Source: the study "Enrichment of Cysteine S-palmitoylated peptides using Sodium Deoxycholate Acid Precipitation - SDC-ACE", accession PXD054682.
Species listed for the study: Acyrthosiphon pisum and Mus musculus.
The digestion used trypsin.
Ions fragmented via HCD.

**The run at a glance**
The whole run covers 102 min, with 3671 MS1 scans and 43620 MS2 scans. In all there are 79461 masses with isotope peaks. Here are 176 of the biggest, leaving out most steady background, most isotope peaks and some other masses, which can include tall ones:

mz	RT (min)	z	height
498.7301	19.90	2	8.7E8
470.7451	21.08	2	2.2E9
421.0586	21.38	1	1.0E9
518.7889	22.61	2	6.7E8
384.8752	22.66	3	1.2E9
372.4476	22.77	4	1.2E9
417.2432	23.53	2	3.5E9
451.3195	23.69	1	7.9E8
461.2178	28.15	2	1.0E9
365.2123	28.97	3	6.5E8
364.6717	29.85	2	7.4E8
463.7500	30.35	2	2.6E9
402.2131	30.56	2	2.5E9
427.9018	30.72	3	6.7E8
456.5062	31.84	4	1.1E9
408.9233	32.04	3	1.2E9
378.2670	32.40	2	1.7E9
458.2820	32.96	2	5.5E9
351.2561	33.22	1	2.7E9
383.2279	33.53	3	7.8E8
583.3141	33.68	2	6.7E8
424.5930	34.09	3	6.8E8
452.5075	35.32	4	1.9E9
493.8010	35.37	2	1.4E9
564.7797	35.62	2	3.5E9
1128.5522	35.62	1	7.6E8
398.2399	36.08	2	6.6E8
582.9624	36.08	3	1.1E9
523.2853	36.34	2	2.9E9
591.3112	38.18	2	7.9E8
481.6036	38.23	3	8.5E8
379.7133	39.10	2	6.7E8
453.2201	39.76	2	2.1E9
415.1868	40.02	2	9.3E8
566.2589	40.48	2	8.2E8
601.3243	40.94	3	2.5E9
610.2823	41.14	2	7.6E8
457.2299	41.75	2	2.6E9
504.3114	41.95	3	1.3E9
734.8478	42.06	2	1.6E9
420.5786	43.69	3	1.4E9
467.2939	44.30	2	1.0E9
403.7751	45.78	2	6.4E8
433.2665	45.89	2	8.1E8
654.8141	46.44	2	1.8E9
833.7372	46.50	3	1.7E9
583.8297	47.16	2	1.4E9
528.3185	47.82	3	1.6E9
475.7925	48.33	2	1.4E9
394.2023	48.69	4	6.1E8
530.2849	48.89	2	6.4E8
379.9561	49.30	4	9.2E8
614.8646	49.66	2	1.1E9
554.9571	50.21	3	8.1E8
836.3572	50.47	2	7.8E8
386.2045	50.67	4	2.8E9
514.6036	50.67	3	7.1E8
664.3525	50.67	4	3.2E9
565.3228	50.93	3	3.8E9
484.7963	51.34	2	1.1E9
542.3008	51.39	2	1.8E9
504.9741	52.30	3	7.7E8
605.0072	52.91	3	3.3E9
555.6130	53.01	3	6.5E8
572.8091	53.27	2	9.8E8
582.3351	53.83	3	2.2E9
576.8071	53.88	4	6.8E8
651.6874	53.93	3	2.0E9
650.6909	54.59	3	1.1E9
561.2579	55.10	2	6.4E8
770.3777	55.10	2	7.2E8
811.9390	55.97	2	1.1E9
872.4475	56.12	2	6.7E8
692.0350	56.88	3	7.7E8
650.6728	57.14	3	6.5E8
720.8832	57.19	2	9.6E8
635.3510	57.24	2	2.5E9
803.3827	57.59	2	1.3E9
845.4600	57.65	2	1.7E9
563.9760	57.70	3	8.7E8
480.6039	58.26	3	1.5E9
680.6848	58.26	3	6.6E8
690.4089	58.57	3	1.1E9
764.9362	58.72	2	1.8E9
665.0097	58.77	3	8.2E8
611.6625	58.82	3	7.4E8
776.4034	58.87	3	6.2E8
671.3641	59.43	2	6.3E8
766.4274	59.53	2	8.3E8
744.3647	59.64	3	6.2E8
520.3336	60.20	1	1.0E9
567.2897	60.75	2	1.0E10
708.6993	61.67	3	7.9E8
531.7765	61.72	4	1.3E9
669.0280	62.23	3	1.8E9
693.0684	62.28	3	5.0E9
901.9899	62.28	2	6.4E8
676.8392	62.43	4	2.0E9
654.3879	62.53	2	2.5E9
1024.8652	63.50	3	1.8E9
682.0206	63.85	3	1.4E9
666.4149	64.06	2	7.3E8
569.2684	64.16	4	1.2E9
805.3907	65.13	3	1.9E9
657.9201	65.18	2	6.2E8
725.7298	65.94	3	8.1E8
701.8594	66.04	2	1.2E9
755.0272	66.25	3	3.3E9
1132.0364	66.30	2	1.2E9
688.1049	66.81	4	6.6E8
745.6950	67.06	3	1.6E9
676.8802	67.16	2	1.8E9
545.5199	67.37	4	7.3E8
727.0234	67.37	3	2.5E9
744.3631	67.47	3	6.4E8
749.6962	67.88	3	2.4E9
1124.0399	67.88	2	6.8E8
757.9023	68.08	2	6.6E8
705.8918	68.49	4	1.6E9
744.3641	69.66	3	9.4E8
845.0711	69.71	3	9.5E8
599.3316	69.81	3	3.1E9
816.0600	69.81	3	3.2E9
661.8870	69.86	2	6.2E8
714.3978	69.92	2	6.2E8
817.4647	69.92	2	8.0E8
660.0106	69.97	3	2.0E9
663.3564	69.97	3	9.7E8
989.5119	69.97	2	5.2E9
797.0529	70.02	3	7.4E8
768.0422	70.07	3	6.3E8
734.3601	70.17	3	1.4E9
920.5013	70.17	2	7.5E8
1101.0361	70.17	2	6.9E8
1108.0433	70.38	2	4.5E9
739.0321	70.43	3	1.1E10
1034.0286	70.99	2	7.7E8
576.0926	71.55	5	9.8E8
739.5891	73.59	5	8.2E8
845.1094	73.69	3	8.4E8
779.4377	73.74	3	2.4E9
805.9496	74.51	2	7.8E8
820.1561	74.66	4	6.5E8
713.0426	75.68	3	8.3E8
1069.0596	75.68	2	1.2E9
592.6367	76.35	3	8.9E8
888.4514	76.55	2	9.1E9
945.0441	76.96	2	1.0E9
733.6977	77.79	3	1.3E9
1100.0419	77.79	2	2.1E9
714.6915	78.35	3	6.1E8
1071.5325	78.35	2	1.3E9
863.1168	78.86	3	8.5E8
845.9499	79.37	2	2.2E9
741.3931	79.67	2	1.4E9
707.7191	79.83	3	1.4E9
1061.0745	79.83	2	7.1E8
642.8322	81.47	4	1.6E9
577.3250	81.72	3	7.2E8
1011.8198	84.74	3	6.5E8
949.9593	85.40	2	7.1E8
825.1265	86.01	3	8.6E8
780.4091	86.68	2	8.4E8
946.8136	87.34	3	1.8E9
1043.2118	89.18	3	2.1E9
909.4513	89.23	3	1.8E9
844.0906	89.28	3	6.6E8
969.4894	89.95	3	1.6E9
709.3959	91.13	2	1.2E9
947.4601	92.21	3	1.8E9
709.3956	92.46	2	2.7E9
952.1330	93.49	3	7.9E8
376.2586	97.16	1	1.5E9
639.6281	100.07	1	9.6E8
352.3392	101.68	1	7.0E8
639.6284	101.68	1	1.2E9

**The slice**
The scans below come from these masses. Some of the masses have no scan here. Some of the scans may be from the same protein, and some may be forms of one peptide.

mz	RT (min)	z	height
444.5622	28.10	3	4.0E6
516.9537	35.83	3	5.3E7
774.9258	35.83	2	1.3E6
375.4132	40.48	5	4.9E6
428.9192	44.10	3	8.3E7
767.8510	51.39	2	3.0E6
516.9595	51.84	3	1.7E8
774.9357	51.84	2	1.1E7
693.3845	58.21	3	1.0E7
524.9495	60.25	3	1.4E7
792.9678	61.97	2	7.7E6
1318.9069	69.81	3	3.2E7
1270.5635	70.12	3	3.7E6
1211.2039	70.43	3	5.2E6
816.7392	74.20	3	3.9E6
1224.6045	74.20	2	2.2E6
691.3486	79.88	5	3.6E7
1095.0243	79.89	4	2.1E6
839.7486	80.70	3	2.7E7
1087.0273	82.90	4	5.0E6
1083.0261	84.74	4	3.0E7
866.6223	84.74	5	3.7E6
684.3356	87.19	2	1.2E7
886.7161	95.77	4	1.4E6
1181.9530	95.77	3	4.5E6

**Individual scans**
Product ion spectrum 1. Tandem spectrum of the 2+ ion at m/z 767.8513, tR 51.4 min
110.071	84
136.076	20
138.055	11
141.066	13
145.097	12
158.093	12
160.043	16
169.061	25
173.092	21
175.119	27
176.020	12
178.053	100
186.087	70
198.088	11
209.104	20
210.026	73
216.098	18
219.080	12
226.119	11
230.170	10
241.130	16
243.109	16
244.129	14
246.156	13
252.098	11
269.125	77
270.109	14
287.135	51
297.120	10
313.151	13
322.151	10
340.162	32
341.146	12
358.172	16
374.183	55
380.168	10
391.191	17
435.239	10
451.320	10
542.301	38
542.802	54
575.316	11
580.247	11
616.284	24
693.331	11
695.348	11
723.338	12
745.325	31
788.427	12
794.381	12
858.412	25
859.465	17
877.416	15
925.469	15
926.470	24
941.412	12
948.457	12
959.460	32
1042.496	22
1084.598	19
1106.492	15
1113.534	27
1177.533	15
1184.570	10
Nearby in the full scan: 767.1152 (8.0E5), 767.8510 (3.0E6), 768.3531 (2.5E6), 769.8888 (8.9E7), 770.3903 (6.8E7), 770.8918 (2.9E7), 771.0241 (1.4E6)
Putative peptide: ANTAAM[Oxidation]TLENQHAF 0.99
Identified fragments: {"110.071": "immonium H", "145.097": "internal TA-CO", "158.093": "a2+", "169.061": "b2-NH3+", "173.092": "internal TA", "186.087": "b2+", "198.088": "internal NT-H2O", "209.104": "internal HA", "216.098": "internal NT", "219.080": "internal AM[Oxidation]", "226.119": "internal TAA-H2O", "243.109": "internal NQ", "244.129": "internal TAA", "269.125": "b3-H2O+", "270.109": "b3-NH3+", "287.135": "b3+", "340.162": "b4-H2O+", "341.146": "b4-NH3+", "358.172": "b4+", "374.183": "y3+", "380.168": "internal NQH", "616.284": "y5+", "745.325": "y6+", "858.412": "y7+", "959.460": "y8+", "1042.496": "y9-CH4SO+", "1106.492": "y9+", "1113.534": "y10-CH4SO+", "1177.533": "y10+", "1184.570": "y11-CH4SO+"}

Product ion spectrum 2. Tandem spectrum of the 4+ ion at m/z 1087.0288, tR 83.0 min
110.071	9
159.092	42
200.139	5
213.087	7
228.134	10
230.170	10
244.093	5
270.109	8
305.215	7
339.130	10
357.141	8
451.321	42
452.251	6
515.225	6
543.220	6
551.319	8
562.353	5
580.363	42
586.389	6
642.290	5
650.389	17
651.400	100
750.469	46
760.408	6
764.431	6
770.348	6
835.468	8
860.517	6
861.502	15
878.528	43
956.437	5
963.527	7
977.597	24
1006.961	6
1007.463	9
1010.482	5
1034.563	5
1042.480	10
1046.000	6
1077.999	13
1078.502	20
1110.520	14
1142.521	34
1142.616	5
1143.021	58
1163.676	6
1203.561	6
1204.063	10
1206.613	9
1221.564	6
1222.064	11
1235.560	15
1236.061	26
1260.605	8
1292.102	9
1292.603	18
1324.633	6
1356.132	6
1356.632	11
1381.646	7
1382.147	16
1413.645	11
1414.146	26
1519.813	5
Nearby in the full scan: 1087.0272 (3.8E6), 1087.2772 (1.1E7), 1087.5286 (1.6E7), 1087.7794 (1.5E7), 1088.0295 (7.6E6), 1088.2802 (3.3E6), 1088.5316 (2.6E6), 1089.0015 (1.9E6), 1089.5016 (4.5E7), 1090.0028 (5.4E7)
Putative peptide: [TMTpro]-M[Oxidation]VVGGAQAGDSGTYHC[Carbamidomethyl]TAAEWIQDPDGSWVQVAEK[TMTpro] 0.99
Identified fragments: {"110.071": "immonium H", "159.092": "immonium W", "200.139": "internal VQ-CO", "213.087": "internal DP", "228.134": "internal VQ", "244.093": "internal QD", "270.109": "internal PDG", "305.215": "intact tag", "357.141": "internal PDGS", "451.321": "y1+", "452.251": "b1+", "543.220": "internal PDGSW", "551.319": "b2+", "562.353": "y2-H2O+", "580.363": "y2+", "586.389": "b3-CH4SO+", "642.290": "internal PDGSWV", "650.389": "b3+", "651.400": "y3+", "750.469": "y4+", "760.408": "y11++", "764.431": "b5+", "835.468": "b6+", "860.517": "y5-H2O+", "861.502": "y5-NH3+", "878.528": "y5+", "956.437": "b16++", "963.527": "b7+", "977.597": "y6+", "1006.961": "b17++", "1007.463": "b17++ M+1", "1034.563": "b8+", "1042.480": "b18++", "1077.999": "b19++", "1078.502": "b19++ M+1", "1142.521": "b20++", "1142.616": "b10-CH4SO+", "1143.021": "b20++ M+1", "1163.676": "y7+", "1206.613": "b10+", "1235.560": "b21++", "1236.061": "b21++ M+1", "1292.102": "b22++", "1292.603": "b22++ M+1", "1356.132": "b23++", "1356.632": "b23++ M+1", "1413.645": "b24++", "1414.146": "b24++ M+1", "1519.813": "y11+"}

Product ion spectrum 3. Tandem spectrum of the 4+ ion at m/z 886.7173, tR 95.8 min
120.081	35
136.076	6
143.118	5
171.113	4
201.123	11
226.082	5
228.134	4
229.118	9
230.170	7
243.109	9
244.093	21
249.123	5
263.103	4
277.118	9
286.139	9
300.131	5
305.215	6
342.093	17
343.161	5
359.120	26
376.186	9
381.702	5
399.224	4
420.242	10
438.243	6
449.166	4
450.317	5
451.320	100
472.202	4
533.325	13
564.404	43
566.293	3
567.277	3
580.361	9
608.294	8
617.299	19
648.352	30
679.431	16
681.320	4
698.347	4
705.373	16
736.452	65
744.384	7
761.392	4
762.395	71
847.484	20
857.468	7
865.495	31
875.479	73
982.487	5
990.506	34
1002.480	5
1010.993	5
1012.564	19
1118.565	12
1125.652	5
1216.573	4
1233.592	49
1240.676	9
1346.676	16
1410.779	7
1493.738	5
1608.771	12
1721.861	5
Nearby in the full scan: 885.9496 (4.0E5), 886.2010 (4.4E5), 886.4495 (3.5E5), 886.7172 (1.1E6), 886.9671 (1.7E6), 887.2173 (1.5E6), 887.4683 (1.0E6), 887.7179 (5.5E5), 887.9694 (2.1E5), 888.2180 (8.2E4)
Putative peptide: [TMTpro]-DIDGGIDQDIFDINQGLGLDLFEGDIK[TMTpro] 0.99
Identified fragments: {"120.081": "immonium F", "143.118": "internal GI-CO", "171.113": "internal GI", "201.123": "internal ID-CO", "228.134": "internal IN", "229.118": "internal ID", "243.109": "internal NQ", "244.093": "internal DQ", "249.123": "internal FE-CO", "263.103": "internal FD", "277.118": "internal FE", "286.139": "internal IDG", "300.131": "internal NQG", "305.215": "intact tag", "343.161": "internal DIN", "359.120": "internal DQD", "376.186": "internal DIF", "399.224": "internal LGLD", "420.242": "b1+", "449.166": "internal FEGD", "451.320": "y1+", "472.202": "internal IDQD", "533.325": "b2+", "564.404": "y2+", "648.352": "b3+", "679.431": "y3+", "705.373": "b4+", "736.452": "y4+", "744.384": "b5-H2O+", "762.395": "b5+", "847.484": "y5-H2O+", "857.468": "b6-H2O+", "865.495": "y5+", "875.479": "b6+", "990.506": "b7+", "1012.564": "y6+", "1118.565": "b8+", "1125.652": "y7+", "1216.573": "b9-NH3+", "1233.592": "b9+", "1240.676": "y8+", "1346.676": "b10+", "1410.779": "y10+", "1493.738": "b11+", "1608.771": "b12+", "1721.861": "b13+"}

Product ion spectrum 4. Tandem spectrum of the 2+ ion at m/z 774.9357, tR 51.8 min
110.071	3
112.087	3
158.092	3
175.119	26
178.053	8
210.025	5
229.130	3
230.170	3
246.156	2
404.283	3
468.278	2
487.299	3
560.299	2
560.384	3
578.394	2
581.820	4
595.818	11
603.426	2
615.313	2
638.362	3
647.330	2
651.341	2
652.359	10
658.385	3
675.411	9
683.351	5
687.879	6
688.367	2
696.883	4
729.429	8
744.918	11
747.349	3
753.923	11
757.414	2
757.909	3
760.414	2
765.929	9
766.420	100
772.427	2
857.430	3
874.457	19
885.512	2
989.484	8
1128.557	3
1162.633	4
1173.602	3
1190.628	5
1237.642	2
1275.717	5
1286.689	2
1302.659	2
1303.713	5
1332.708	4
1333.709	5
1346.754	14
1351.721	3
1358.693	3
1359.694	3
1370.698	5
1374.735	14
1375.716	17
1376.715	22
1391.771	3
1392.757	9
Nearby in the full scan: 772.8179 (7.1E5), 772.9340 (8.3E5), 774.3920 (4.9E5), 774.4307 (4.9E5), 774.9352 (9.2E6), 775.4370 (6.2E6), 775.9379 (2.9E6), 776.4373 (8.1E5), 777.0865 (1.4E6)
Putative peptide: [TMTpro]-VRDNIC[Carbamidomethyl]GALAR 0.99
Identified fragments: {"112.087": "immonium R-NH3", "158.092": "y1-NH3+", "175.119": "y1+", "229.130": "y2-NH3+", "246.156": "y2+", "404.283": "b1+", "487.299": "y5+", "560.299": "b7++", "560.384": "b2+", "595.818": "b8++", "647.330": "y6+", "652.359": "b9++", "658.385": "b3-NH3+", "675.411": "b3+", "687.879": "b10++", "760.414": "y7+", "765.929": "precursor-H2O++", "766.420": "precursor-NH3++", "772.427": "b4-NH3+", "857.430": "y8-NH3+", "874.457": "y8+", "885.512": "b5-NH3+", "989.484": "y9+", "1128.557": "y10-NH3+", "1162.633": "a8+", "1173.602": "b8-NH3+", "1190.628": "b8+", "1275.717": "a9+", "1286.689": "b9-NH3+", "1303.713": "b9+"}

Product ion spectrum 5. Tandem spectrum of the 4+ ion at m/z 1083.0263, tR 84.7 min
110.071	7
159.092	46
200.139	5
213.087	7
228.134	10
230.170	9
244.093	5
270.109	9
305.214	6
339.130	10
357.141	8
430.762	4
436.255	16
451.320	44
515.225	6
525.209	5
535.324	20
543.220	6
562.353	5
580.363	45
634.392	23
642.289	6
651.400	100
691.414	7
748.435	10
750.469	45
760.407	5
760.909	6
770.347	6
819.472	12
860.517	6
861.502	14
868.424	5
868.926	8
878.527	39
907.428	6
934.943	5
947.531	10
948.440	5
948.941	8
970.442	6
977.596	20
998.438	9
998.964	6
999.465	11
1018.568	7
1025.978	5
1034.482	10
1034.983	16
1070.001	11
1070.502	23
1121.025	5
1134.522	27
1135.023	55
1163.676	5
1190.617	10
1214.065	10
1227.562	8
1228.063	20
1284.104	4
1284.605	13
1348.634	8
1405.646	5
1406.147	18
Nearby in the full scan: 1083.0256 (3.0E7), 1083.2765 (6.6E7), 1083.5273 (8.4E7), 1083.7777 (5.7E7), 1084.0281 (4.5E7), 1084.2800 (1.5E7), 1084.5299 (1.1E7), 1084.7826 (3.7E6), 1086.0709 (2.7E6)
Relative to scan 2, the neutral mass is about 16.01 Da lighter. Recurring here: that scan's y1+, y2+, y3+, y4+, y5+, y6+, y7+ and y11++. Moved by the same mass: scan 2's b3+ to 634.392, b5+ to 748.435, b6+ to 819.472, b7+ to 947.531, b8+ to 1018.568.
Putative peptide: [TMTpro]-MVVGGAQAGDSGTYHC[Carbamidomethyl]TAAEWIQDPDGSWVQVAEK[TMTpro] 0.99
Identified fragments: {"110.071": "immonium H", "159.092": "immonium W", "200.139": "internal VQ-CO", "213.087": "internal DP", "228.134": "internal VQ", "244.093": "internal QD", "270.109": "internal PDG", "305.214": "intact tag", "357.141": "internal PDGS", "430.762": "y5-H2O++", "436.255": "b1+", "451.320": "y1+", "535.324": "b2+", "543.220": "internal PDGSW", "562.353": "y2-H2O+", "580.363": "y2+", "634.392": "b3+", "642.289": "internal PDGSWV", "651.400": "y3+", "691.414": "b4+", "748.435": "b5+", "750.469": "y4+", "760.407": "y11++", "760.909": "y11++ M+1", "819.472": "b6+", "860.517": "y5-H2O+", "861.502": "y5-NH3+", "868.424": "b15++", "868.926": "b15++ M+1", "878.527": "y5+", "947.531": "b7+", "948.440": "b16++", "948.941": "b16++ M+1", "977.596": "y6+", "998.964": "b17++", "999.465": "b17++ M+1", "1018.568": "b8+", "1025.978": "b18-NH3++", "1034.482": "b18++", "1034.983": "b18++ M+1", "1070.001": "b19++", "1070.502": "b19++ M+1", "1134.522": "b20++", "1135.023": "b20++ M+1", "1163.676": "y7+", "1190.617": "b10+", "1227.562": "b21++", "1228.063": "b21++ M+1", "1284.104": "b22++", "1284.605": "b22++ M+1", "1405.646": "b24++"}

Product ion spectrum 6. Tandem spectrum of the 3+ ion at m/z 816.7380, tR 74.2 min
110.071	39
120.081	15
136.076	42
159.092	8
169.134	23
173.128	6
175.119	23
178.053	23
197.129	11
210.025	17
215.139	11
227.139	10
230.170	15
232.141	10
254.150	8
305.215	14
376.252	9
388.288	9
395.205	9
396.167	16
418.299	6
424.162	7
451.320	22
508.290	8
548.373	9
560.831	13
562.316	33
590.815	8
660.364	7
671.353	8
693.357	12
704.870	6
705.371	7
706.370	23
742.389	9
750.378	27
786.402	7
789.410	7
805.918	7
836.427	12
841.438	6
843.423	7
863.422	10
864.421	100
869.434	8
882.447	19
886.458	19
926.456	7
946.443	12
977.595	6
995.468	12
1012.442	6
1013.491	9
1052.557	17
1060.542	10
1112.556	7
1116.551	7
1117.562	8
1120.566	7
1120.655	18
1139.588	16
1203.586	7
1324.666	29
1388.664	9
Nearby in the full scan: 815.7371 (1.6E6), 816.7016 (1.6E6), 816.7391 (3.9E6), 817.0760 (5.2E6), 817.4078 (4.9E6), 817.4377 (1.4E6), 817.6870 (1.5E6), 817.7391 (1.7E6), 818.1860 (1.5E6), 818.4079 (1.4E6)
Putative peptide: [TMTpro]-AADMGNPVGQSGLGM[Oxidation]AYLYGR 0.99
Identified fragments: {"136.076": "immonium Y", "175.119": "y1+", "232.141": "y2+", "254.150": "internal PVG", "305.215": "intact tag", "376.252": "b1+", "395.205": "y3+", "508.290": "y4+", "562.316": "b3+", "671.353": "y5+", "693.357": "b4+", "742.389": "y6+", "750.378": "b5+", "836.427": "a6+", "864.421": "b6+", "882.447": "y8-CH4SO+", "946.443": "y8+", "1052.557": "y10-CH4SO+", "1060.542": "b8+", "1116.551": "y10+", "1117.562": "b9+", "1139.588": "y11-CH4SO+", "1203.586": "y11+", "1324.666": "y13-CH4SO+", "1388.664": "y13+"}

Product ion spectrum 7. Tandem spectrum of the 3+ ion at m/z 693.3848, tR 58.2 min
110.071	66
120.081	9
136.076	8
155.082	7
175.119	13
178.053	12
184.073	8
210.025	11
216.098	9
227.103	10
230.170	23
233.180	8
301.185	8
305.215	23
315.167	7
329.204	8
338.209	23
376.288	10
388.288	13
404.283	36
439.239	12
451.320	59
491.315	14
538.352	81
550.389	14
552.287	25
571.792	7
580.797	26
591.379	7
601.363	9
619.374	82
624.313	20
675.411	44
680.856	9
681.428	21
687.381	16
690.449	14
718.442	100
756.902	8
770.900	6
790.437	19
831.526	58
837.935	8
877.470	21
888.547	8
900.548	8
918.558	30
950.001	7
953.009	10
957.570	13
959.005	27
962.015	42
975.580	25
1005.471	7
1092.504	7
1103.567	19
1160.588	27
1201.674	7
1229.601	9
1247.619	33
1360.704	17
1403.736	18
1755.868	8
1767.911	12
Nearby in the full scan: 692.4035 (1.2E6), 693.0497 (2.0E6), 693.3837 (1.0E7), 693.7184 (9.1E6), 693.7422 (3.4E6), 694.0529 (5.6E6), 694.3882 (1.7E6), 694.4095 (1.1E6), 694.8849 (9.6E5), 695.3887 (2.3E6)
Putative peptide: [TMTpro]-VSQVLSGPESDHSK[TMTpro] 0.99
Identified fragments: {"110.071": "immonium H", "155.082": "internal GP", "216.098": "internal SQ", "227.103": "internal PE", "305.215": "intact tag", "315.167": "internal SQV", "329.204": "y3-H2O++", "338.209": "y3++", "376.288": "a1+", "404.283": "b1+", "439.239": "y5++", "451.320": "y1+", "491.315": "b2+", "538.352": "y2+", "552.287": "y7++", "571.792": "y8-H2O++", "580.797": "y8++", "591.379": "a3+", "601.363": "b3-H2O+", "619.374": "b3+", "624.313": "y9++", "675.411": "y3+", "680.856": "y10++", "687.381": "precursor-H2O+++", "690.449": "a4+", "718.442": "b4+", "770.900": "b12++", "790.437": "y4+", "831.526": "b5+", "837.935": "y13++", "877.470": "y5+", "900.548": "b6-H2O+", "918.558": "b6+", "957.570": "b7-H2O+", "975.580": "b7+", "1103.567": "y7+", "1160.588": "y8+", "1201.674": "b9+", "1229.601": "y9-H2O+", "1247.619": "y9+", "1360.704": "y10+", "1403.736": "b11+"}

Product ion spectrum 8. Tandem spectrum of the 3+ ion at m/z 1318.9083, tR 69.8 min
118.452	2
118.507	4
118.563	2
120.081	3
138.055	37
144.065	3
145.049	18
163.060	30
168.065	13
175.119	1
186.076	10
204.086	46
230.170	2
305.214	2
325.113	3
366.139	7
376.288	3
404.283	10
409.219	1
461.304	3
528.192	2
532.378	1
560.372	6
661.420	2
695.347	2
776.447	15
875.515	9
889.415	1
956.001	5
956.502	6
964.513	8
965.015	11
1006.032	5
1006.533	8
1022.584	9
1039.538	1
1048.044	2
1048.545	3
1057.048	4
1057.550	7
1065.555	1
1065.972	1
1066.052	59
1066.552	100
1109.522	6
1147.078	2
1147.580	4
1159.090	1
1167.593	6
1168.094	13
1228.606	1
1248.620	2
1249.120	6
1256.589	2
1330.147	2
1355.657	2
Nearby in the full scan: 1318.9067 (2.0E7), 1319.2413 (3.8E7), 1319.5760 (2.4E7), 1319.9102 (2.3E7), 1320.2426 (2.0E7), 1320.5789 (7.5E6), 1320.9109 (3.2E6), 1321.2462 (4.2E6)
Putative peptide: [TMTpro]-VGVTDVFPN[Glycan:HexNAc2Hex10]GTQFSR 0.90
Identified fragments: {"120.081": "immonium F", "138.055": "ox HexNAc fragment", "144.065": "ox HexNAc fragment", "168.065": "ox HexNAc-2H2O", "175.119": "y1+", "186.076": "ox HexNAc-H2O", "204.086": "ox HexNAc", "305.214": "intact tag", "366.139": "ox HexHexNAc", "376.288": "a1+", "404.283": "b1+", "409.219": "y3+", "461.304": "b2+", "528.192": "ox Hex2HexNAc", "532.378": "a3+", "560.372": "b3+", "661.420": "b4+", "695.347": "y6+", "776.447": "b5+", "875.515": "b6+", "889.415": "y8-NH3+", "964.513": "Y0++", "965.015": "Y0++ M+1", "1022.584": "b7+", "1066.052": "Y1++", "1066.552": "Y1++ M+1", "1167.593": "Y2++", "1168.094": "Y2++ M+1", "1248.620": "Y3++", "1249.120": "Y3++ M+1"}

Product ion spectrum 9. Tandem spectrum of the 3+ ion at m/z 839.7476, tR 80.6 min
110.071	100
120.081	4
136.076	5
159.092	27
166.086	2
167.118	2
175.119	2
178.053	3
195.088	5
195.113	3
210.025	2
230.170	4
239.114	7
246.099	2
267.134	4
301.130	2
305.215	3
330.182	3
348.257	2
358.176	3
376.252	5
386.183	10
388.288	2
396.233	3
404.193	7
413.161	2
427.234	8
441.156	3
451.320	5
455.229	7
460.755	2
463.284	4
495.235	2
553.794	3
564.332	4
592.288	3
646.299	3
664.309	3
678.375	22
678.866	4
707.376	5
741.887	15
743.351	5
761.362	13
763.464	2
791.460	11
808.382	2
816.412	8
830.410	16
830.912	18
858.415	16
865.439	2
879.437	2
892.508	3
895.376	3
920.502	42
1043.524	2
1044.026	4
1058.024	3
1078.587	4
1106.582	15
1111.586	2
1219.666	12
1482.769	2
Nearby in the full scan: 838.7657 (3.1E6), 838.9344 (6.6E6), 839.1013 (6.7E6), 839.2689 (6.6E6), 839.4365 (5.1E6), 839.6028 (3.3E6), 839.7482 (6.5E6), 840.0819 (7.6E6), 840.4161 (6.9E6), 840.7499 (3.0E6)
Putative peptide: unidentified

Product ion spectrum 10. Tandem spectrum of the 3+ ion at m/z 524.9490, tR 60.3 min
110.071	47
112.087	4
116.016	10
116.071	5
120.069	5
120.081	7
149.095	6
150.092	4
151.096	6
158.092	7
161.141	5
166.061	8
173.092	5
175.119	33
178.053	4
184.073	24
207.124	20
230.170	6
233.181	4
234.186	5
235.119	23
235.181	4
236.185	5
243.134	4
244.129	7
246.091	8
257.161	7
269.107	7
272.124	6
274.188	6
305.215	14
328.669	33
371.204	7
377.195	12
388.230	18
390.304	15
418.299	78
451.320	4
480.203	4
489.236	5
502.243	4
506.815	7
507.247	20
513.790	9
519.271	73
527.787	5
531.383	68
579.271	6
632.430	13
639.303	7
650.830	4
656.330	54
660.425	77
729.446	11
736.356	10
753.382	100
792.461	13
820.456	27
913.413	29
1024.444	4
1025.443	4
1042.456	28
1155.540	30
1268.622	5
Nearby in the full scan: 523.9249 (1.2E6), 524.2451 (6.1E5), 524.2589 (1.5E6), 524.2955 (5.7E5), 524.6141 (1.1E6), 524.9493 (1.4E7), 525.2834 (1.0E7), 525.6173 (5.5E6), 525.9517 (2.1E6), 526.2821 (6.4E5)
Putative peptide: [TMTpro]-LLEC[Carbamidomethyl]PHMNVR 0.99
Identified fragments: {"110.071": "immonium H", "112.087": "immonium R-NH3", "158.092": "y1-NH3+", "175.119": "y1+", "207.124": "internal PH-CO", "235.119": "internal PH", "243.134": "internal LE", "246.091": "internal MN", "257.161": "y2-NH3+", "269.107": "internal HM", "274.188": "y2+", "305.215": "intact tag", "328.669": "y5++", "371.204": "y3-NH3+", "377.195": "y6++", "388.230": "y3+", "390.304": "a1+", "418.299": "b1+", "480.203": "internal PHMN", "502.243": "y4-NH3+", "519.271": "y4+", "527.787": "b6++", "531.383": "b2+", "579.271": "internal PHMNV", "632.430": "a3+", "639.303": "y5-NH3+", "656.330": "y5+", "660.425": "b3+", "736.356": "y6-NH3+", "753.382": "y6+", "792.461": "a4+", "820.456": "b4+", "913.413": "y7+", "1024.444": "y8-H2O+", "1025.443": "y8-H2O+ M+1", "1042.456": "y8+", "1155.540": "y9+"}

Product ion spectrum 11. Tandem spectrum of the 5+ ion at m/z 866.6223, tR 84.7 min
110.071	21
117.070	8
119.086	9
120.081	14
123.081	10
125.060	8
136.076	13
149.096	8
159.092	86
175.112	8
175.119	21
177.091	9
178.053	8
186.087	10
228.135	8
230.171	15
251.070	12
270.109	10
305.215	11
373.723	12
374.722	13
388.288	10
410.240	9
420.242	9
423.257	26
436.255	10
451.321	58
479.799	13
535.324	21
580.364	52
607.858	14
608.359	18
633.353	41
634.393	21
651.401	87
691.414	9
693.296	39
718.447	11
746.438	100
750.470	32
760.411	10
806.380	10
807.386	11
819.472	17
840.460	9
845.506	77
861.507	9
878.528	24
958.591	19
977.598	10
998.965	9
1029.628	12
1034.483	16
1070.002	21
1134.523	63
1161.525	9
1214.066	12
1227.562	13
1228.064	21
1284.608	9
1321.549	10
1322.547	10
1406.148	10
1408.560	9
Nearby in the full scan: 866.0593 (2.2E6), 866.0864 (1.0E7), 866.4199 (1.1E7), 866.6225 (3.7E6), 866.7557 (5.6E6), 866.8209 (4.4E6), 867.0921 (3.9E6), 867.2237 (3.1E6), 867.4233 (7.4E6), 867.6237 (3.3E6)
The same neutral mass as scan 5, in a different charge state and at about the same time. The peaks in common include that scan's b21++, y1+, y2+, y3+, y4+, y5+, y6+ and y11++.
Putative peptide: [TMTpro]-MVVGGAQAGDSGTYHC[Carbamidomethyl]TAAEWIQDPDGSWVQVAEK[TMTpro] 0.99
Identified fragments: {"110.071": "immonium H", "136.076": "immonium Y", "159.092": "immonium W", "186.087": "internal GGA", "228.135": "internal VQ", "270.109": "internal PDG", "305.215": "intact tag", "436.255": "b1+", "451.321": "y1+", "535.324": "b2+", "580.364": "y2+", "634.393": "b3+", "651.401": "y3+", "691.414": "b4+", "750.470": "y4+", "760.411": "y11++", "819.472": "b6+", "861.507": "y5-NH3+", "878.528": "y5+", "977.598": "y6+", "998.965": "b17++", "1034.483": "b18++", "1070.002": "b19++", "1134.523": "b20++", "1227.562": "b21++", "1228.064": "b21++ M+1"}

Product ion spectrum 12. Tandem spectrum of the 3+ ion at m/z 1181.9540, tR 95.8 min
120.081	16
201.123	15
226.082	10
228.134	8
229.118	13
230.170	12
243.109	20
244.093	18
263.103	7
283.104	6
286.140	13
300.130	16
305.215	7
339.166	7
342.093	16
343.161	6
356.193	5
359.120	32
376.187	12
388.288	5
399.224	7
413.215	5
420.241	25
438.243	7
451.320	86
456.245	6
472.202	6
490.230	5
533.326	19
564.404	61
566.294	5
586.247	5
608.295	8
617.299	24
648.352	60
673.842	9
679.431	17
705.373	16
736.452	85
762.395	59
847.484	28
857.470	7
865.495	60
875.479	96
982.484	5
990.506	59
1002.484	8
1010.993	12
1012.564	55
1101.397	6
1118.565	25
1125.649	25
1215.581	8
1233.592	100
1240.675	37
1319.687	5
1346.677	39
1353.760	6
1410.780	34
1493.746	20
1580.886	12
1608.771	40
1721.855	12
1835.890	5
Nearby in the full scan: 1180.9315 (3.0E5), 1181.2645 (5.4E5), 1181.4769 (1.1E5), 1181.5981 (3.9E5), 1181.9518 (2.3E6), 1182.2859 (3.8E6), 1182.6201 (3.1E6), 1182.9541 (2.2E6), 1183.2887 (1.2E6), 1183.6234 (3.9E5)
The same neutral mass as scan 3, at another charge and at about the same time. Recurring here: that scan's y2+, y3+, y4+, y5+, y6+, y7+, y8+ and y10+.
Putative peptide: [TMTpro]-DIDGGIDQDIFDINQGLGLDLFEGDIK[TMTpro] 0.99
Identified fragments: {"120.081": "immonium F", "201.123": "internal ID-CO", "228.134": "internal IN", "229.118": "internal ID", "243.109": "internal NQ", "244.093": "internal DQ", "263.103": "internal FD", "286.140": "internal IDG", "300.130": "internal NQG", "305.215": "intact tag", "343.161": "internal DIN", "356.193": "internal INQ", "359.120": "internal DQD", "376.187": "internal DIF", "399.224": "internal LGLD", "413.215": "internal INQG", "420.241": "b1+", "451.320": "y1+", "472.202": "internal IDQD", "490.230": "internal FDIN", "533.326": "b2+", "564.404": "y2+", "648.352": "b3+", "679.431": "y3+", "705.373": "b4+", "736.452": "y4+", "762.395": "b5+", "847.484": "y5-H2O+", "857.470": "b6-H2O+", "865.495": "y5+", "875.479": "b6+", "990.506": "b7+", "1012.564": "y6+", "1118.565": "b8+", "1125.649": "y7+", "1215.581": "b9-H2O+", "1233.592": "b9+", "1240.675": "y8+", "1346.677": "b10+", "1353.760": "y9+", "1410.780": "y10+", "1493.746": "b11+", "1580.886": "y12+", "1608.771": "b12+", "1721.855": "b13+", "1835.890": "b14+"}

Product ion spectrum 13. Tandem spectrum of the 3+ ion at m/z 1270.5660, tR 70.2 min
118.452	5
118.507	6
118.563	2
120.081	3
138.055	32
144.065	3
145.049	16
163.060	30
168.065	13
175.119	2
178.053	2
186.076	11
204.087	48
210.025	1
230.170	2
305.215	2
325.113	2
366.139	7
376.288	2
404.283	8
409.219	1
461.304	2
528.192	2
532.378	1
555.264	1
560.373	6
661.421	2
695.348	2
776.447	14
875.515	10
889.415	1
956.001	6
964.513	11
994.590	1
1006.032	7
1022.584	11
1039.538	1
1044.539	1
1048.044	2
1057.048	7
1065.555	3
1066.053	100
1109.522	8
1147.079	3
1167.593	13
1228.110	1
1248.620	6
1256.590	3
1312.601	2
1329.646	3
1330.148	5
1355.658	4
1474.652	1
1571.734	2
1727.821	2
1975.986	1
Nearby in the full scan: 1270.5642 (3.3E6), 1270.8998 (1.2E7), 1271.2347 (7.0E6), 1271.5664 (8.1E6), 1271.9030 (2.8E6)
Putative peptide: [TMTpro]-VGVTDVFPNGTQFSR carrying about 1882 Da of N-glycan of unsettled composition 0.90
Identified fragments: {"120.081": "immonium F", "138.055": "ox HexNAc fragment", "144.065": "ox HexNAc fragment", "168.065": "ox HexNAc-2H2O", "175.119": "y1+", "186.076": "ox HexNAc-H2O", "204.087": "ox HexNAc", "305.215": "intact tag", "366.139": "ox HexHexNAc", "376.288": "a1+", "404.283": "b1+", "409.219": "y3+", "461.304": "b2+", "528.192": "ox Hex2HexNAc", "532.378": "a3+", "560.373": "b3+", "661.421": "b4+", "695.348": "y6+", "776.447": "b5+", "875.515": "b6+", "889.415": "y8-NH3+", "964.513": "Y0++", "994.590": "a7+", "1022.584": "b7+", "1066.053": "Y1++", "1167.593": "Y2++", "1248.620": "Y3++", "1329.646": "Y4++", "1330.148": "Y4++ M+1"}

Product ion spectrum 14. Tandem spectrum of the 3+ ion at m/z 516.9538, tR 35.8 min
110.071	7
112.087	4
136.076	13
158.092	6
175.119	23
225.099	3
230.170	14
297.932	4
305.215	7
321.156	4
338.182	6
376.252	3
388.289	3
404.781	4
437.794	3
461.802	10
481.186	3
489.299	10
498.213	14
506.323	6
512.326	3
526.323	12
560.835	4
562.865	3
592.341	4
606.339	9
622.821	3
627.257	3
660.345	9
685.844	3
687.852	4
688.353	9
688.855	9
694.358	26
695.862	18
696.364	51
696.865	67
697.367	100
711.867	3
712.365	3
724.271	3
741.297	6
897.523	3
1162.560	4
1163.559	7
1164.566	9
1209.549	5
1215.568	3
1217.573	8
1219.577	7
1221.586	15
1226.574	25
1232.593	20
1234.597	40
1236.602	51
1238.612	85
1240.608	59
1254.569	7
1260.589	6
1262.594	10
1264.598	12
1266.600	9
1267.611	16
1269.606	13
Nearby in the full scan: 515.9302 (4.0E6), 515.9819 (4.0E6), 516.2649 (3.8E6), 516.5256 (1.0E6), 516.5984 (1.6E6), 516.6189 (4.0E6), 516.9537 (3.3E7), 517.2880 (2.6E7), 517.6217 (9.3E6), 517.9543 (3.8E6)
Putative peptide: [TMTpro]-AK[TMTpro]NEC[Carbamidomethyl]YR 0.90
Identified fragments: {"112.087": "immonium R-NH3", "136.076": "immonium Y", "158.092": "y1-NH3+", "175.119": "y1+", "305.215": "intact tag", "321.156": "y2-NH3+", "338.182": "y2+", "376.252": "b1+", "404.781": "b2++", "461.802": "b3++", "481.186": "y3-NH3+", "498.213": "y3+", "526.323": "b4++", "606.339": "b5++", "627.257": "y4+", "724.271": "y5-NH3+", "741.297": "y5+"}

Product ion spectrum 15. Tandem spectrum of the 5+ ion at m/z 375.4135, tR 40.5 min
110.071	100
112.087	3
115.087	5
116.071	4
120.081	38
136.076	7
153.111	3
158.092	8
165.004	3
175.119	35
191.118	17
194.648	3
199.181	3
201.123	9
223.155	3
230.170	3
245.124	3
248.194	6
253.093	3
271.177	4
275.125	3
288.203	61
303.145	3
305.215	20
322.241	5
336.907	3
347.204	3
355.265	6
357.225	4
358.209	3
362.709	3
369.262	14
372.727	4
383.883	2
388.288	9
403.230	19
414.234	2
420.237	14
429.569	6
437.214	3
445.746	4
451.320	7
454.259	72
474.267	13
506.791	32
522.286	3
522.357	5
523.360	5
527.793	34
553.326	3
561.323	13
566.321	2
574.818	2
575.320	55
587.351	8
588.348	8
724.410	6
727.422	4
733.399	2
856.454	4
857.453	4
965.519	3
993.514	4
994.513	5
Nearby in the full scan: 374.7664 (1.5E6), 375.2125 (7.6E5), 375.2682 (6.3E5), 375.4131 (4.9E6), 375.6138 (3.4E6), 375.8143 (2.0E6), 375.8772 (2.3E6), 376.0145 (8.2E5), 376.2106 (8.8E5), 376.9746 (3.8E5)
Putative peptide: [TMTpro]-K[TMTpro]C[Carbamidomethyl]DHHIADLR 0.99
Identified fragments: {"110.071": "immonium H", "112.087": "immonium R-NH3", "158.092": "y1-NH3+", "175.119": "y1+", "253.093": "internal DH", "271.177": "y2-NH3+", "275.125": "internal HH", "288.203": "y2+", "305.215": "intact tag", "362.709": "y6++", "369.262": "b1++", "383.883": "b4+++", "403.230": "y3+", "429.569": "b5+++", "437.214": "internal HIAD", "474.267": "y4+", "506.791": "b3++", "566.321": "b4-H2O++", "575.320": "b4++", "587.351": "y5+", "724.410": "y6+"}

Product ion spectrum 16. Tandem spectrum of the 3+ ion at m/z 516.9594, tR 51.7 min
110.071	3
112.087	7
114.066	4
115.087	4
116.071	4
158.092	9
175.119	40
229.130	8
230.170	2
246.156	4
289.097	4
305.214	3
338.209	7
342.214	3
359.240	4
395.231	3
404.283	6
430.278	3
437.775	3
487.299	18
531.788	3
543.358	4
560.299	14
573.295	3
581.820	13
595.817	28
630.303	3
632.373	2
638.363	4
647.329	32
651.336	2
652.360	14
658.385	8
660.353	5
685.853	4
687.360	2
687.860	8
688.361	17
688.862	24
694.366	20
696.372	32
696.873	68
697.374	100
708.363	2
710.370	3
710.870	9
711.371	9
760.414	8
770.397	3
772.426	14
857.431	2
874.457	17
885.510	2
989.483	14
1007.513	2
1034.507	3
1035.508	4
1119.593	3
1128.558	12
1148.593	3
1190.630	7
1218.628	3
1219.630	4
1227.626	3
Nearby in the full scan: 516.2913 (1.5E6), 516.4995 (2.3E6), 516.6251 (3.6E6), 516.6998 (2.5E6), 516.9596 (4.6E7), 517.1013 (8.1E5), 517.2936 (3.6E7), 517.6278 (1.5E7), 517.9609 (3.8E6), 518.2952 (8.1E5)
Same neutral mass as scan 4, at another charge and at about the same time. The peaks in common include scan 4's b9++, y1+, y2+, y5+, y6+, y7+, y8+ and y9+.
Putative peptide: [TMTpro]-VRDNIC[Carbamidomethyl]GALAR 0.99
Identified fragments: {"112.087": "immonium R-NH3", "158.092": "y1-NH3+", "175.119": "y1+", "229.130": "y2-NH3+", "246.156": "y2+", "289.097": "internal C[Carbamidomethyl]GA", "305.214": "intact tag", "338.209": "b3++", "342.214": "y3-NH3+", "359.240": "y3+", "395.231": "b4++", "404.283": "b1+", "430.278": "y4+", "487.299": "y5+", "531.788": "b6++", "543.358": "b2-NH3+", "560.299": "b7++", "573.295": "y10++", "595.817": "b8++", "630.303": "y6-NH3+", "647.329": "y6+", "652.360": "b9++", "658.385": "b3-NH3+", "760.414": "y7+", "772.426": "b4-NH3+", "857.431": "y8-NH3+", "874.457": "y8+", "885.510": "b5-NH3+", "989.483": "y9+", "1119.593": "b7+", "1128.558": "y10-NH3+", "1190.630": "b8+"}

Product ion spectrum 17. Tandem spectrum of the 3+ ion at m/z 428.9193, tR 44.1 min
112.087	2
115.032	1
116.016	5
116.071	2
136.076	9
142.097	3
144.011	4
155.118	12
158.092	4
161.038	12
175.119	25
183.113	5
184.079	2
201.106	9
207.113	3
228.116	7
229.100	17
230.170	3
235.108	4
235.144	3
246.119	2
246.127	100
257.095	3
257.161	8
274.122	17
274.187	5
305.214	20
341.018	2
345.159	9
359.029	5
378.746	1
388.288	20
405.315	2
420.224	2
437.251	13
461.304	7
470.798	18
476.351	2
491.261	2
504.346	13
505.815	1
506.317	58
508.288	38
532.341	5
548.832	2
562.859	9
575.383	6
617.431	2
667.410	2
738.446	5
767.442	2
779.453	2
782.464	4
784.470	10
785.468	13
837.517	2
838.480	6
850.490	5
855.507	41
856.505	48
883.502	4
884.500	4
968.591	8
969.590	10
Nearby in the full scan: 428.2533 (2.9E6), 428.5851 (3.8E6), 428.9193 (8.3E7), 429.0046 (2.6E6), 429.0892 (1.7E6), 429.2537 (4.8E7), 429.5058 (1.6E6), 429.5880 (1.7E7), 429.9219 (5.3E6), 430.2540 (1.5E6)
Putative peptide: C[Carbamidomethyl]LAK[TMTpro]AYVR 0.99
Identified fragments: {"112.087": "immonium R-NH3", "136.076": "immonium Y", "158.092": "y1-NH3+", "175.119": "y1+", "207.113": "internal AY-CO", "235.108": "internal AY", "246.127": "a2+", "257.161": "y2-NH3+", "274.122": "b2+", "274.187": "y2+", "305.214": "intact tag", "345.159": "b3+", "420.224": "y3-NH3+", "437.251": "y3+", "470.798": "y5++", "476.351": "internal AK[TMTpro]-CO", "491.261": "y4-NH3+", "504.346": "internal AK[TMTpro]", "506.317": "y6++", "508.288": "y4+", "562.859": "y7++", "575.383": "internal AK[TMTpro]A", "617.431": "internal LAK[TMTpro]", "667.410": "internal K[TMTpro]AY", "738.446": "internal AK[TMTpro]AY"}

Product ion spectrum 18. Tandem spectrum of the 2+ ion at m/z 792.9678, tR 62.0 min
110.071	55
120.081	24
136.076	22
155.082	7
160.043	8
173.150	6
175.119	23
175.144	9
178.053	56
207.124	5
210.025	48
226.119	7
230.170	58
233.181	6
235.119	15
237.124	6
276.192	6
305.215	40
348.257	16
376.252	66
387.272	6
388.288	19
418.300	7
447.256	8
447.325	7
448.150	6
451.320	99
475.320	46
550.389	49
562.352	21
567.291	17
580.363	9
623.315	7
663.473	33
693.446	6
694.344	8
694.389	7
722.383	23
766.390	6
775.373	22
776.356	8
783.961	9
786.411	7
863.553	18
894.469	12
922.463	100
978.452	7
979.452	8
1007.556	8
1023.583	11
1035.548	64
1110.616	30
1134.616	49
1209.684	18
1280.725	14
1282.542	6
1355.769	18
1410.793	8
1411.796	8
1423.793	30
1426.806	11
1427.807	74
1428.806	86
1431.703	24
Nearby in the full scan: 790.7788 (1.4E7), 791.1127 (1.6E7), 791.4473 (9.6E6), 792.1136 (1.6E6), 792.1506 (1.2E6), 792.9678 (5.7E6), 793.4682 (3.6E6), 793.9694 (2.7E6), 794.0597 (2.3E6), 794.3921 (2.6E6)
Putative peptide: [TMTpro]-AVSC[Carbamidomethyl]AEIVK[TMTpro] 0.99
Identified fragments: {"305.215": "intact tag", "348.257": "a1+", "376.252": "b1+", "447.325": "a2+", "448.150": "internal SC[Carbamidomethyl]AE", "451.320": "y1+", "475.320": "b2+", "550.389": "y2+", "562.352": "b3+", "663.473": "y3+", "694.389": "a4+", "722.383": "b4+", "783.961": "precursor-H2O++", "863.553": "y5+", "894.469": "a6+", "922.463": "b6+", "1007.556": "a7+", "1023.583": "y6+", "1035.548": "b7+", "1110.616": "y7+", "1134.616": "b8+", "1209.684": "y8+"}

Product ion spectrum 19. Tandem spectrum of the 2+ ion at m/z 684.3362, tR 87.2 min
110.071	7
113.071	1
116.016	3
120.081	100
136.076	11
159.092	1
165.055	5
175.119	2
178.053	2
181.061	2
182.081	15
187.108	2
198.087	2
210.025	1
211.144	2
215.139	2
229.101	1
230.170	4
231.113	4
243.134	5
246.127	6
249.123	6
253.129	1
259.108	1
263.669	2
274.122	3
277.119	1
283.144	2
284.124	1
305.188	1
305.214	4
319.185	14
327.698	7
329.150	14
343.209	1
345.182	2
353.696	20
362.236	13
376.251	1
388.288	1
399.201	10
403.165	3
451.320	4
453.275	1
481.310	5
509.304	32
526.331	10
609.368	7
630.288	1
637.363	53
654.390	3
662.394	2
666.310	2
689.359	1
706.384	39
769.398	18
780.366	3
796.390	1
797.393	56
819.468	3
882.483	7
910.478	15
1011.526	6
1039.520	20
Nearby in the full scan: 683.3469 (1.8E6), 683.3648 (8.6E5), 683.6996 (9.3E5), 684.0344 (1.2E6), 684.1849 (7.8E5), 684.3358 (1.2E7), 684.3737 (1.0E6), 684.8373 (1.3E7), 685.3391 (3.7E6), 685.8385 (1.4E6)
Putative peptide: [TMTpro]-GFQC[Carbamidomethyl]LEFY 0.99
Identified fragments: {"120.081": "immonium F", "136.076": "immonium Y", "182.081": "y1+", "215.139": "internal LE-CO", "243.134": "internal LE", "246.127": "internal C[Carbamidomethyl]L-CO", "249.123": "internal EF-CO", "259.108": "internal EF-H2O", "274.122": "internal C[Carbamidomethyl]L", "277.119": "internal EF", "305.214": "intact tag", "329.150": "y2+", "362.236": "b1+", "403.165": "internal C[Carbamidomethyl]LE", "481.310": "a2+", "509.304": "b2+", "609.368": "a3+", "637.363": "b3+", "769.398": "a4+", "780.366": "b4-NH3+", "797.393": "b4+", "882.483": "a5+", "910.478": "b5+", "1011.526": "a6+", "1039.520": "b6+"}

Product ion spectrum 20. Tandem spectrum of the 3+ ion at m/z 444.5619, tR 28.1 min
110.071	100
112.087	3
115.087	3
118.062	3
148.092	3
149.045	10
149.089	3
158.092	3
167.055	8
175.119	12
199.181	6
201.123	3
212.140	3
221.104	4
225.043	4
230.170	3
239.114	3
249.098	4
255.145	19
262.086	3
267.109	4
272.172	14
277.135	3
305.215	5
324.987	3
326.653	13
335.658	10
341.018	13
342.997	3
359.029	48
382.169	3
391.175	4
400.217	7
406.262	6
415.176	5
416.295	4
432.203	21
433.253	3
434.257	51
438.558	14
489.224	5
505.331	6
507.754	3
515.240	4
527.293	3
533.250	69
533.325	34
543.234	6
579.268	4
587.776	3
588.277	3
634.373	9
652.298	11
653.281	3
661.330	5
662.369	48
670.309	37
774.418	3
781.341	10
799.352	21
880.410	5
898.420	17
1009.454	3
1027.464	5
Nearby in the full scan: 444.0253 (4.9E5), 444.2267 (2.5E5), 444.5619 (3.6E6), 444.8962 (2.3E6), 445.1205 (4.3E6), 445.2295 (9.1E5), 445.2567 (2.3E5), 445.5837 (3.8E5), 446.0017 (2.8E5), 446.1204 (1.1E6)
Putative peptide: [TMTpro]-EVEHTC[Carbamidomethyl]PR 0.99
Identified fragments: {"110.071": "immonium H", "112.087": "immonium R-NH3", "158.092": "y1-NH3+", "175.119": "y1+", "221.104": "internal HT-H2O", "239.114": "internal HT", "249.098": "internal EH-H2O", "255.145": "y2-NH3+", "262.086": "internal TC[Carbamidomethyl]", "267.109": "internal EH", "272.172": "y2+", "305.215": "intact tag", "326.653": "y5-H2O++", "335.658": "y5++", "391.175": "y6-H2O++", "400.217": "b4++", "406.262": "a1+", "415.176": "y3-NH3+", "432.203": "y3+", "434.257": "b1+", "438.558": "precursor-H2O+++", "505.331": "a2+", "515.240": "y4-H2O+", "533.250": "y4+", "533.325": "b2+", "634.373": "a3+", "652.298": "y5-H2O+", "653.281": "y5-NH3+", "662.369": "b3+", "670.309": "y5+", "781.341": "y6-H2O+", "799.352": "y6+", "880.410": "y7-H2O+", "898.420": "y7+"}

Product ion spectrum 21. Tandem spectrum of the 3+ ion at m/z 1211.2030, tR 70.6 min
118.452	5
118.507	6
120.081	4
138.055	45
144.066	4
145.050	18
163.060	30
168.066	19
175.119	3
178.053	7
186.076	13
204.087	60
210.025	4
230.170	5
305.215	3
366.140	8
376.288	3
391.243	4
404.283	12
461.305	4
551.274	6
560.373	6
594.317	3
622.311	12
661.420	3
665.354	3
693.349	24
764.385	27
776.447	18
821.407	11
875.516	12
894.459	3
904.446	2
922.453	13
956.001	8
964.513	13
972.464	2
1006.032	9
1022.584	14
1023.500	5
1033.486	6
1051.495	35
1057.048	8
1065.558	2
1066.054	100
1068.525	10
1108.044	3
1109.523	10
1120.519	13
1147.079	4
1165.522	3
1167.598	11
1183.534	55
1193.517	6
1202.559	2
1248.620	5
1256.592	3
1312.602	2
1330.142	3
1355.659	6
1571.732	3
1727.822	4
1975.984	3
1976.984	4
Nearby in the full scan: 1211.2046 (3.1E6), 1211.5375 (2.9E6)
Putative peptide: [TMTpro]-VGVTDVFPN[Glycan:HexNAc2Hex8]GTQFSR picked at isotope +1 0.90
Identified fragments: {"120.081": "immonium F", "138.055": "ox HexNAc fragment", "144.066": "ox HexNAc fragment", "168.066": "ox HexNAc-2H2O", "175.119": "y1+", "186.076": "ox HexNAc-H2O", "204.087": "ox HexNAc", "305.215": "intact tag", "366.140": "ox HexHexNAc", "376.288": "a1+", "404.283": "b1+", "461.305": "b2+", "560.373": "b3+", "661.420": "b4+", "776.447": "b5+", "875.516": "b6+", "964.513": "Y0++", "1022.584": "b7+", "1066.054": "Y1++", "1167.598": "Y2++", "1248.620": "Y3++"}

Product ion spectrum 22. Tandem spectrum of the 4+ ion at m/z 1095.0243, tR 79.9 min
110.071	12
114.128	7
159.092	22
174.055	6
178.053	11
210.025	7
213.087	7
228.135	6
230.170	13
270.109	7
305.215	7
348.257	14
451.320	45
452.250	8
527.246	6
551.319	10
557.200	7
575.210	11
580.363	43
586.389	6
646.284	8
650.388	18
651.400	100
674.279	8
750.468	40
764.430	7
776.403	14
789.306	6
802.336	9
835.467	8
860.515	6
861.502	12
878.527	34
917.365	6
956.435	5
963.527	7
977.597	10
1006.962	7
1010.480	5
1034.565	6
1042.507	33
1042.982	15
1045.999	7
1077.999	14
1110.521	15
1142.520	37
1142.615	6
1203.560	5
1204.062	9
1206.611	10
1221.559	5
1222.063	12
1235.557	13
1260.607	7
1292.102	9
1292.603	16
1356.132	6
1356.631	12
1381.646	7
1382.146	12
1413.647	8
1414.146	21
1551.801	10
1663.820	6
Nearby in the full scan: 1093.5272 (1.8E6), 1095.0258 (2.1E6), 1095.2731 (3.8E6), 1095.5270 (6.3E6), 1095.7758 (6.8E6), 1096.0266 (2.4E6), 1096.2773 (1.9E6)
Against scan 2, this peptide measures about 31.98 Da heavier. Shared peaks include that scan's b23++, b24++, y1+, y2+, y3+, y4+, y5+ and y6+. Shifted by that mass, divided by the ion's charge: that scan's y11+ to 1551.801, y11++ to 776.403.
Putative peptide: [TMTpro]-M[Oxidation]VVGGAQAGDSGTYHC[Carbamidomethyl]TAAEWIQDPDGSW[Dioxidation]VQVAEK[TMTpro] 0.85; alternatively something else 0.15
Identified fragments: {"110.071": "immonium H", "159.092": "immonium W", "213.087": "internal DP", "228.135": "internal VQ", "270.109": "internal PDG", "305.215": "intact tag", "451.320": "y1+", "452.250": "b1+", "551.319": "b2+", "575.210": "internal PDGSW[Dioxidation]", "580.363": "y2+", "586.389": "b3-CH4SO+", "650.388": "b3+", "651.400": "y3+", "674.279": "internal PDGSW[Dioxidation]V", "750.468": "y4+", "764.430": "b5+", "776.403": "y11++", "835.467": "b6+", "860.515": "y5-H2O+", "861.502": "y5-NH3+", "878.527": "y5+", "956.435": "b16++", "963.527": "b7+", "977.597": "y6+", "1006.962": "b17++", "1034.565": "b8+", "1077.999": "b19++", "1142.520": "b20++", "1142.615": "b10-CH4SO+", "1206.611": "b10+", "1235.557": "b21++", "1292.102": "b22++", "1292.603": "b22++ M+1", "1356.132": "b23++", "1356.631": "b23++ M+1", "1382.146": "y21++", "1413.647": "b24++", "1414.146": "b24++ M+1", "1551.801": "y11+"}

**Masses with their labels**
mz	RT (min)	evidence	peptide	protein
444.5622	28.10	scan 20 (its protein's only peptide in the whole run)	[TMTpro]-EVEHTC[Carbamidomethyl]PR	Helz2 (rests on one peptide)
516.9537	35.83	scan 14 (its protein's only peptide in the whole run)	[TMTpro]-AK[TMTpro]NEC[Carbamidomethyl]YR	Tbc1d9b (rests on one peptide)
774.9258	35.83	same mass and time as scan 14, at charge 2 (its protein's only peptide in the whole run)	[TMTpro]-AK[TMTpro]NEC[Carbamidomethyl]YR	Tbc1d9b (rests on one peptide)
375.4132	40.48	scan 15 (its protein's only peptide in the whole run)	[TMTpro]-K[TMTpro]C[Carbamidomethyl]DHHIADLR	Gas7 (rests on one peptide)
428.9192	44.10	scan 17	C[Carbamidomethyl]LAK[TMTpro]AYVR	Igsf8
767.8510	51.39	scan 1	ANTAAM[Oxidation]TLENQHAF	Mep1b
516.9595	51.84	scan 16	[TMTpro]-VRDNIC[Carbamidomethyl]GALAR	Ipo4
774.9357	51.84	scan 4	[TMTpro]-VRDNIC[Carbamidomethyl]GALAR	Ipo4
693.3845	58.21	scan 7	[TMTpro]-VSQVLSGPESDHSK[TMTpro]	Mep1b
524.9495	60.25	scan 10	[TMTpro]-LLEC[Carbamidomethyl]PHMNVR	Ipo4
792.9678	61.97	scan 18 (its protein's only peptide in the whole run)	[TMTpro]-AVSC[Carbamidomethyl]AEIVK[TMTpro]	Rpp25l (rests on one peptide)
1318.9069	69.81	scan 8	[TMTpro]-VGVTDVFPN[Glycan:HexNAc2Hex10]GTQFSR	Mep1b
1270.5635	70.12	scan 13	[TMTpro]-VGVTDVFPNGTQFSR plus an N-glycan near 1882 Da; its composition is open	Mep1b
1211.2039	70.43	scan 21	[TMTpro]-VGVTDVFPN[Glycan:HexNAc2Hex8]GTQFSR picked at isotope +1	Mep1b
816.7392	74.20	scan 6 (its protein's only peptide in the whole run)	[TMTpro]-AADMGNPVGQSGLGM[Oxidation]AYLYGR	Sel1l (rests on one peptide)
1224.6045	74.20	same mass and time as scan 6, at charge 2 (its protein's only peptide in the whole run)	[TMTpro]-AADMGNPVGQSGLGM[Oxidation]AYLYGR	Sel1l (rests on one peptide)
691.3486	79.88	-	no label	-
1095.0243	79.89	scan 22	[TMTpro]-M[Oxidation]VVGGAQAGDSGTYHC[Carbamidomethyl]TAAEWIQDPDGSW[Dioxidation]VQVAEK[TMTpro]	Igsf8
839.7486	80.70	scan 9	no label	-
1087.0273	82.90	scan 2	[TMTpro]-M[Oxidation]VVGGAQAGDSGTYHC[Carbamidomethyl]TAAEWIQDPDGSWVQVAEK[TMTpro]	Igsf8
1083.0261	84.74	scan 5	[TMTpro]-MVVGGAQAGDSGTYHC[Carbamidomethyl]TAAEWIQDPDGSWVQVAEK[TMTpro]	Igsf8
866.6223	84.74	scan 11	[TMTpro]-MVVGGAQAGDSGTYHC[Carbamidomethyl]TAAEWIQDPDGSWVQVAEK[TMTpro]	Igsf8
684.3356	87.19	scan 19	[TMTpro]-GFQC[Carbamidomethyl]LEFY	Mep1b
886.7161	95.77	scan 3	[TMTpro]-DIDGGIDQDIFDINQGLGLDLFEGDIK[TMTpro]	Mep1b
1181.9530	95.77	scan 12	[TMTpro]-DIDGGIDQDIFDINQGLGLDLFEGDIK[TMTpro]	Mep1b

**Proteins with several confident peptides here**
- Scans 1, 3, 7, 8, 12, 13, 19 and 21: 5 peptides of Meprin A subunit beta (Mep1b, Q61847). These scans cover residues 30-56, 289-302, 338-345, 540-554 and 691-704 of its 704 residues.
- Scans 2, 5, 11, 17 and 22: 2 peptides of Immunoglobulin superfamily member 8 (Igsf8, Q8R366). These scans cover residues 253-287 and 404-411 of its 611 residues.
- Scans 4, 10 and 16: 2 peptides of Importin-4 (Ipo4, Q8VI75). These scans cover residues 706-715 and 958-968 of its 1082 residues.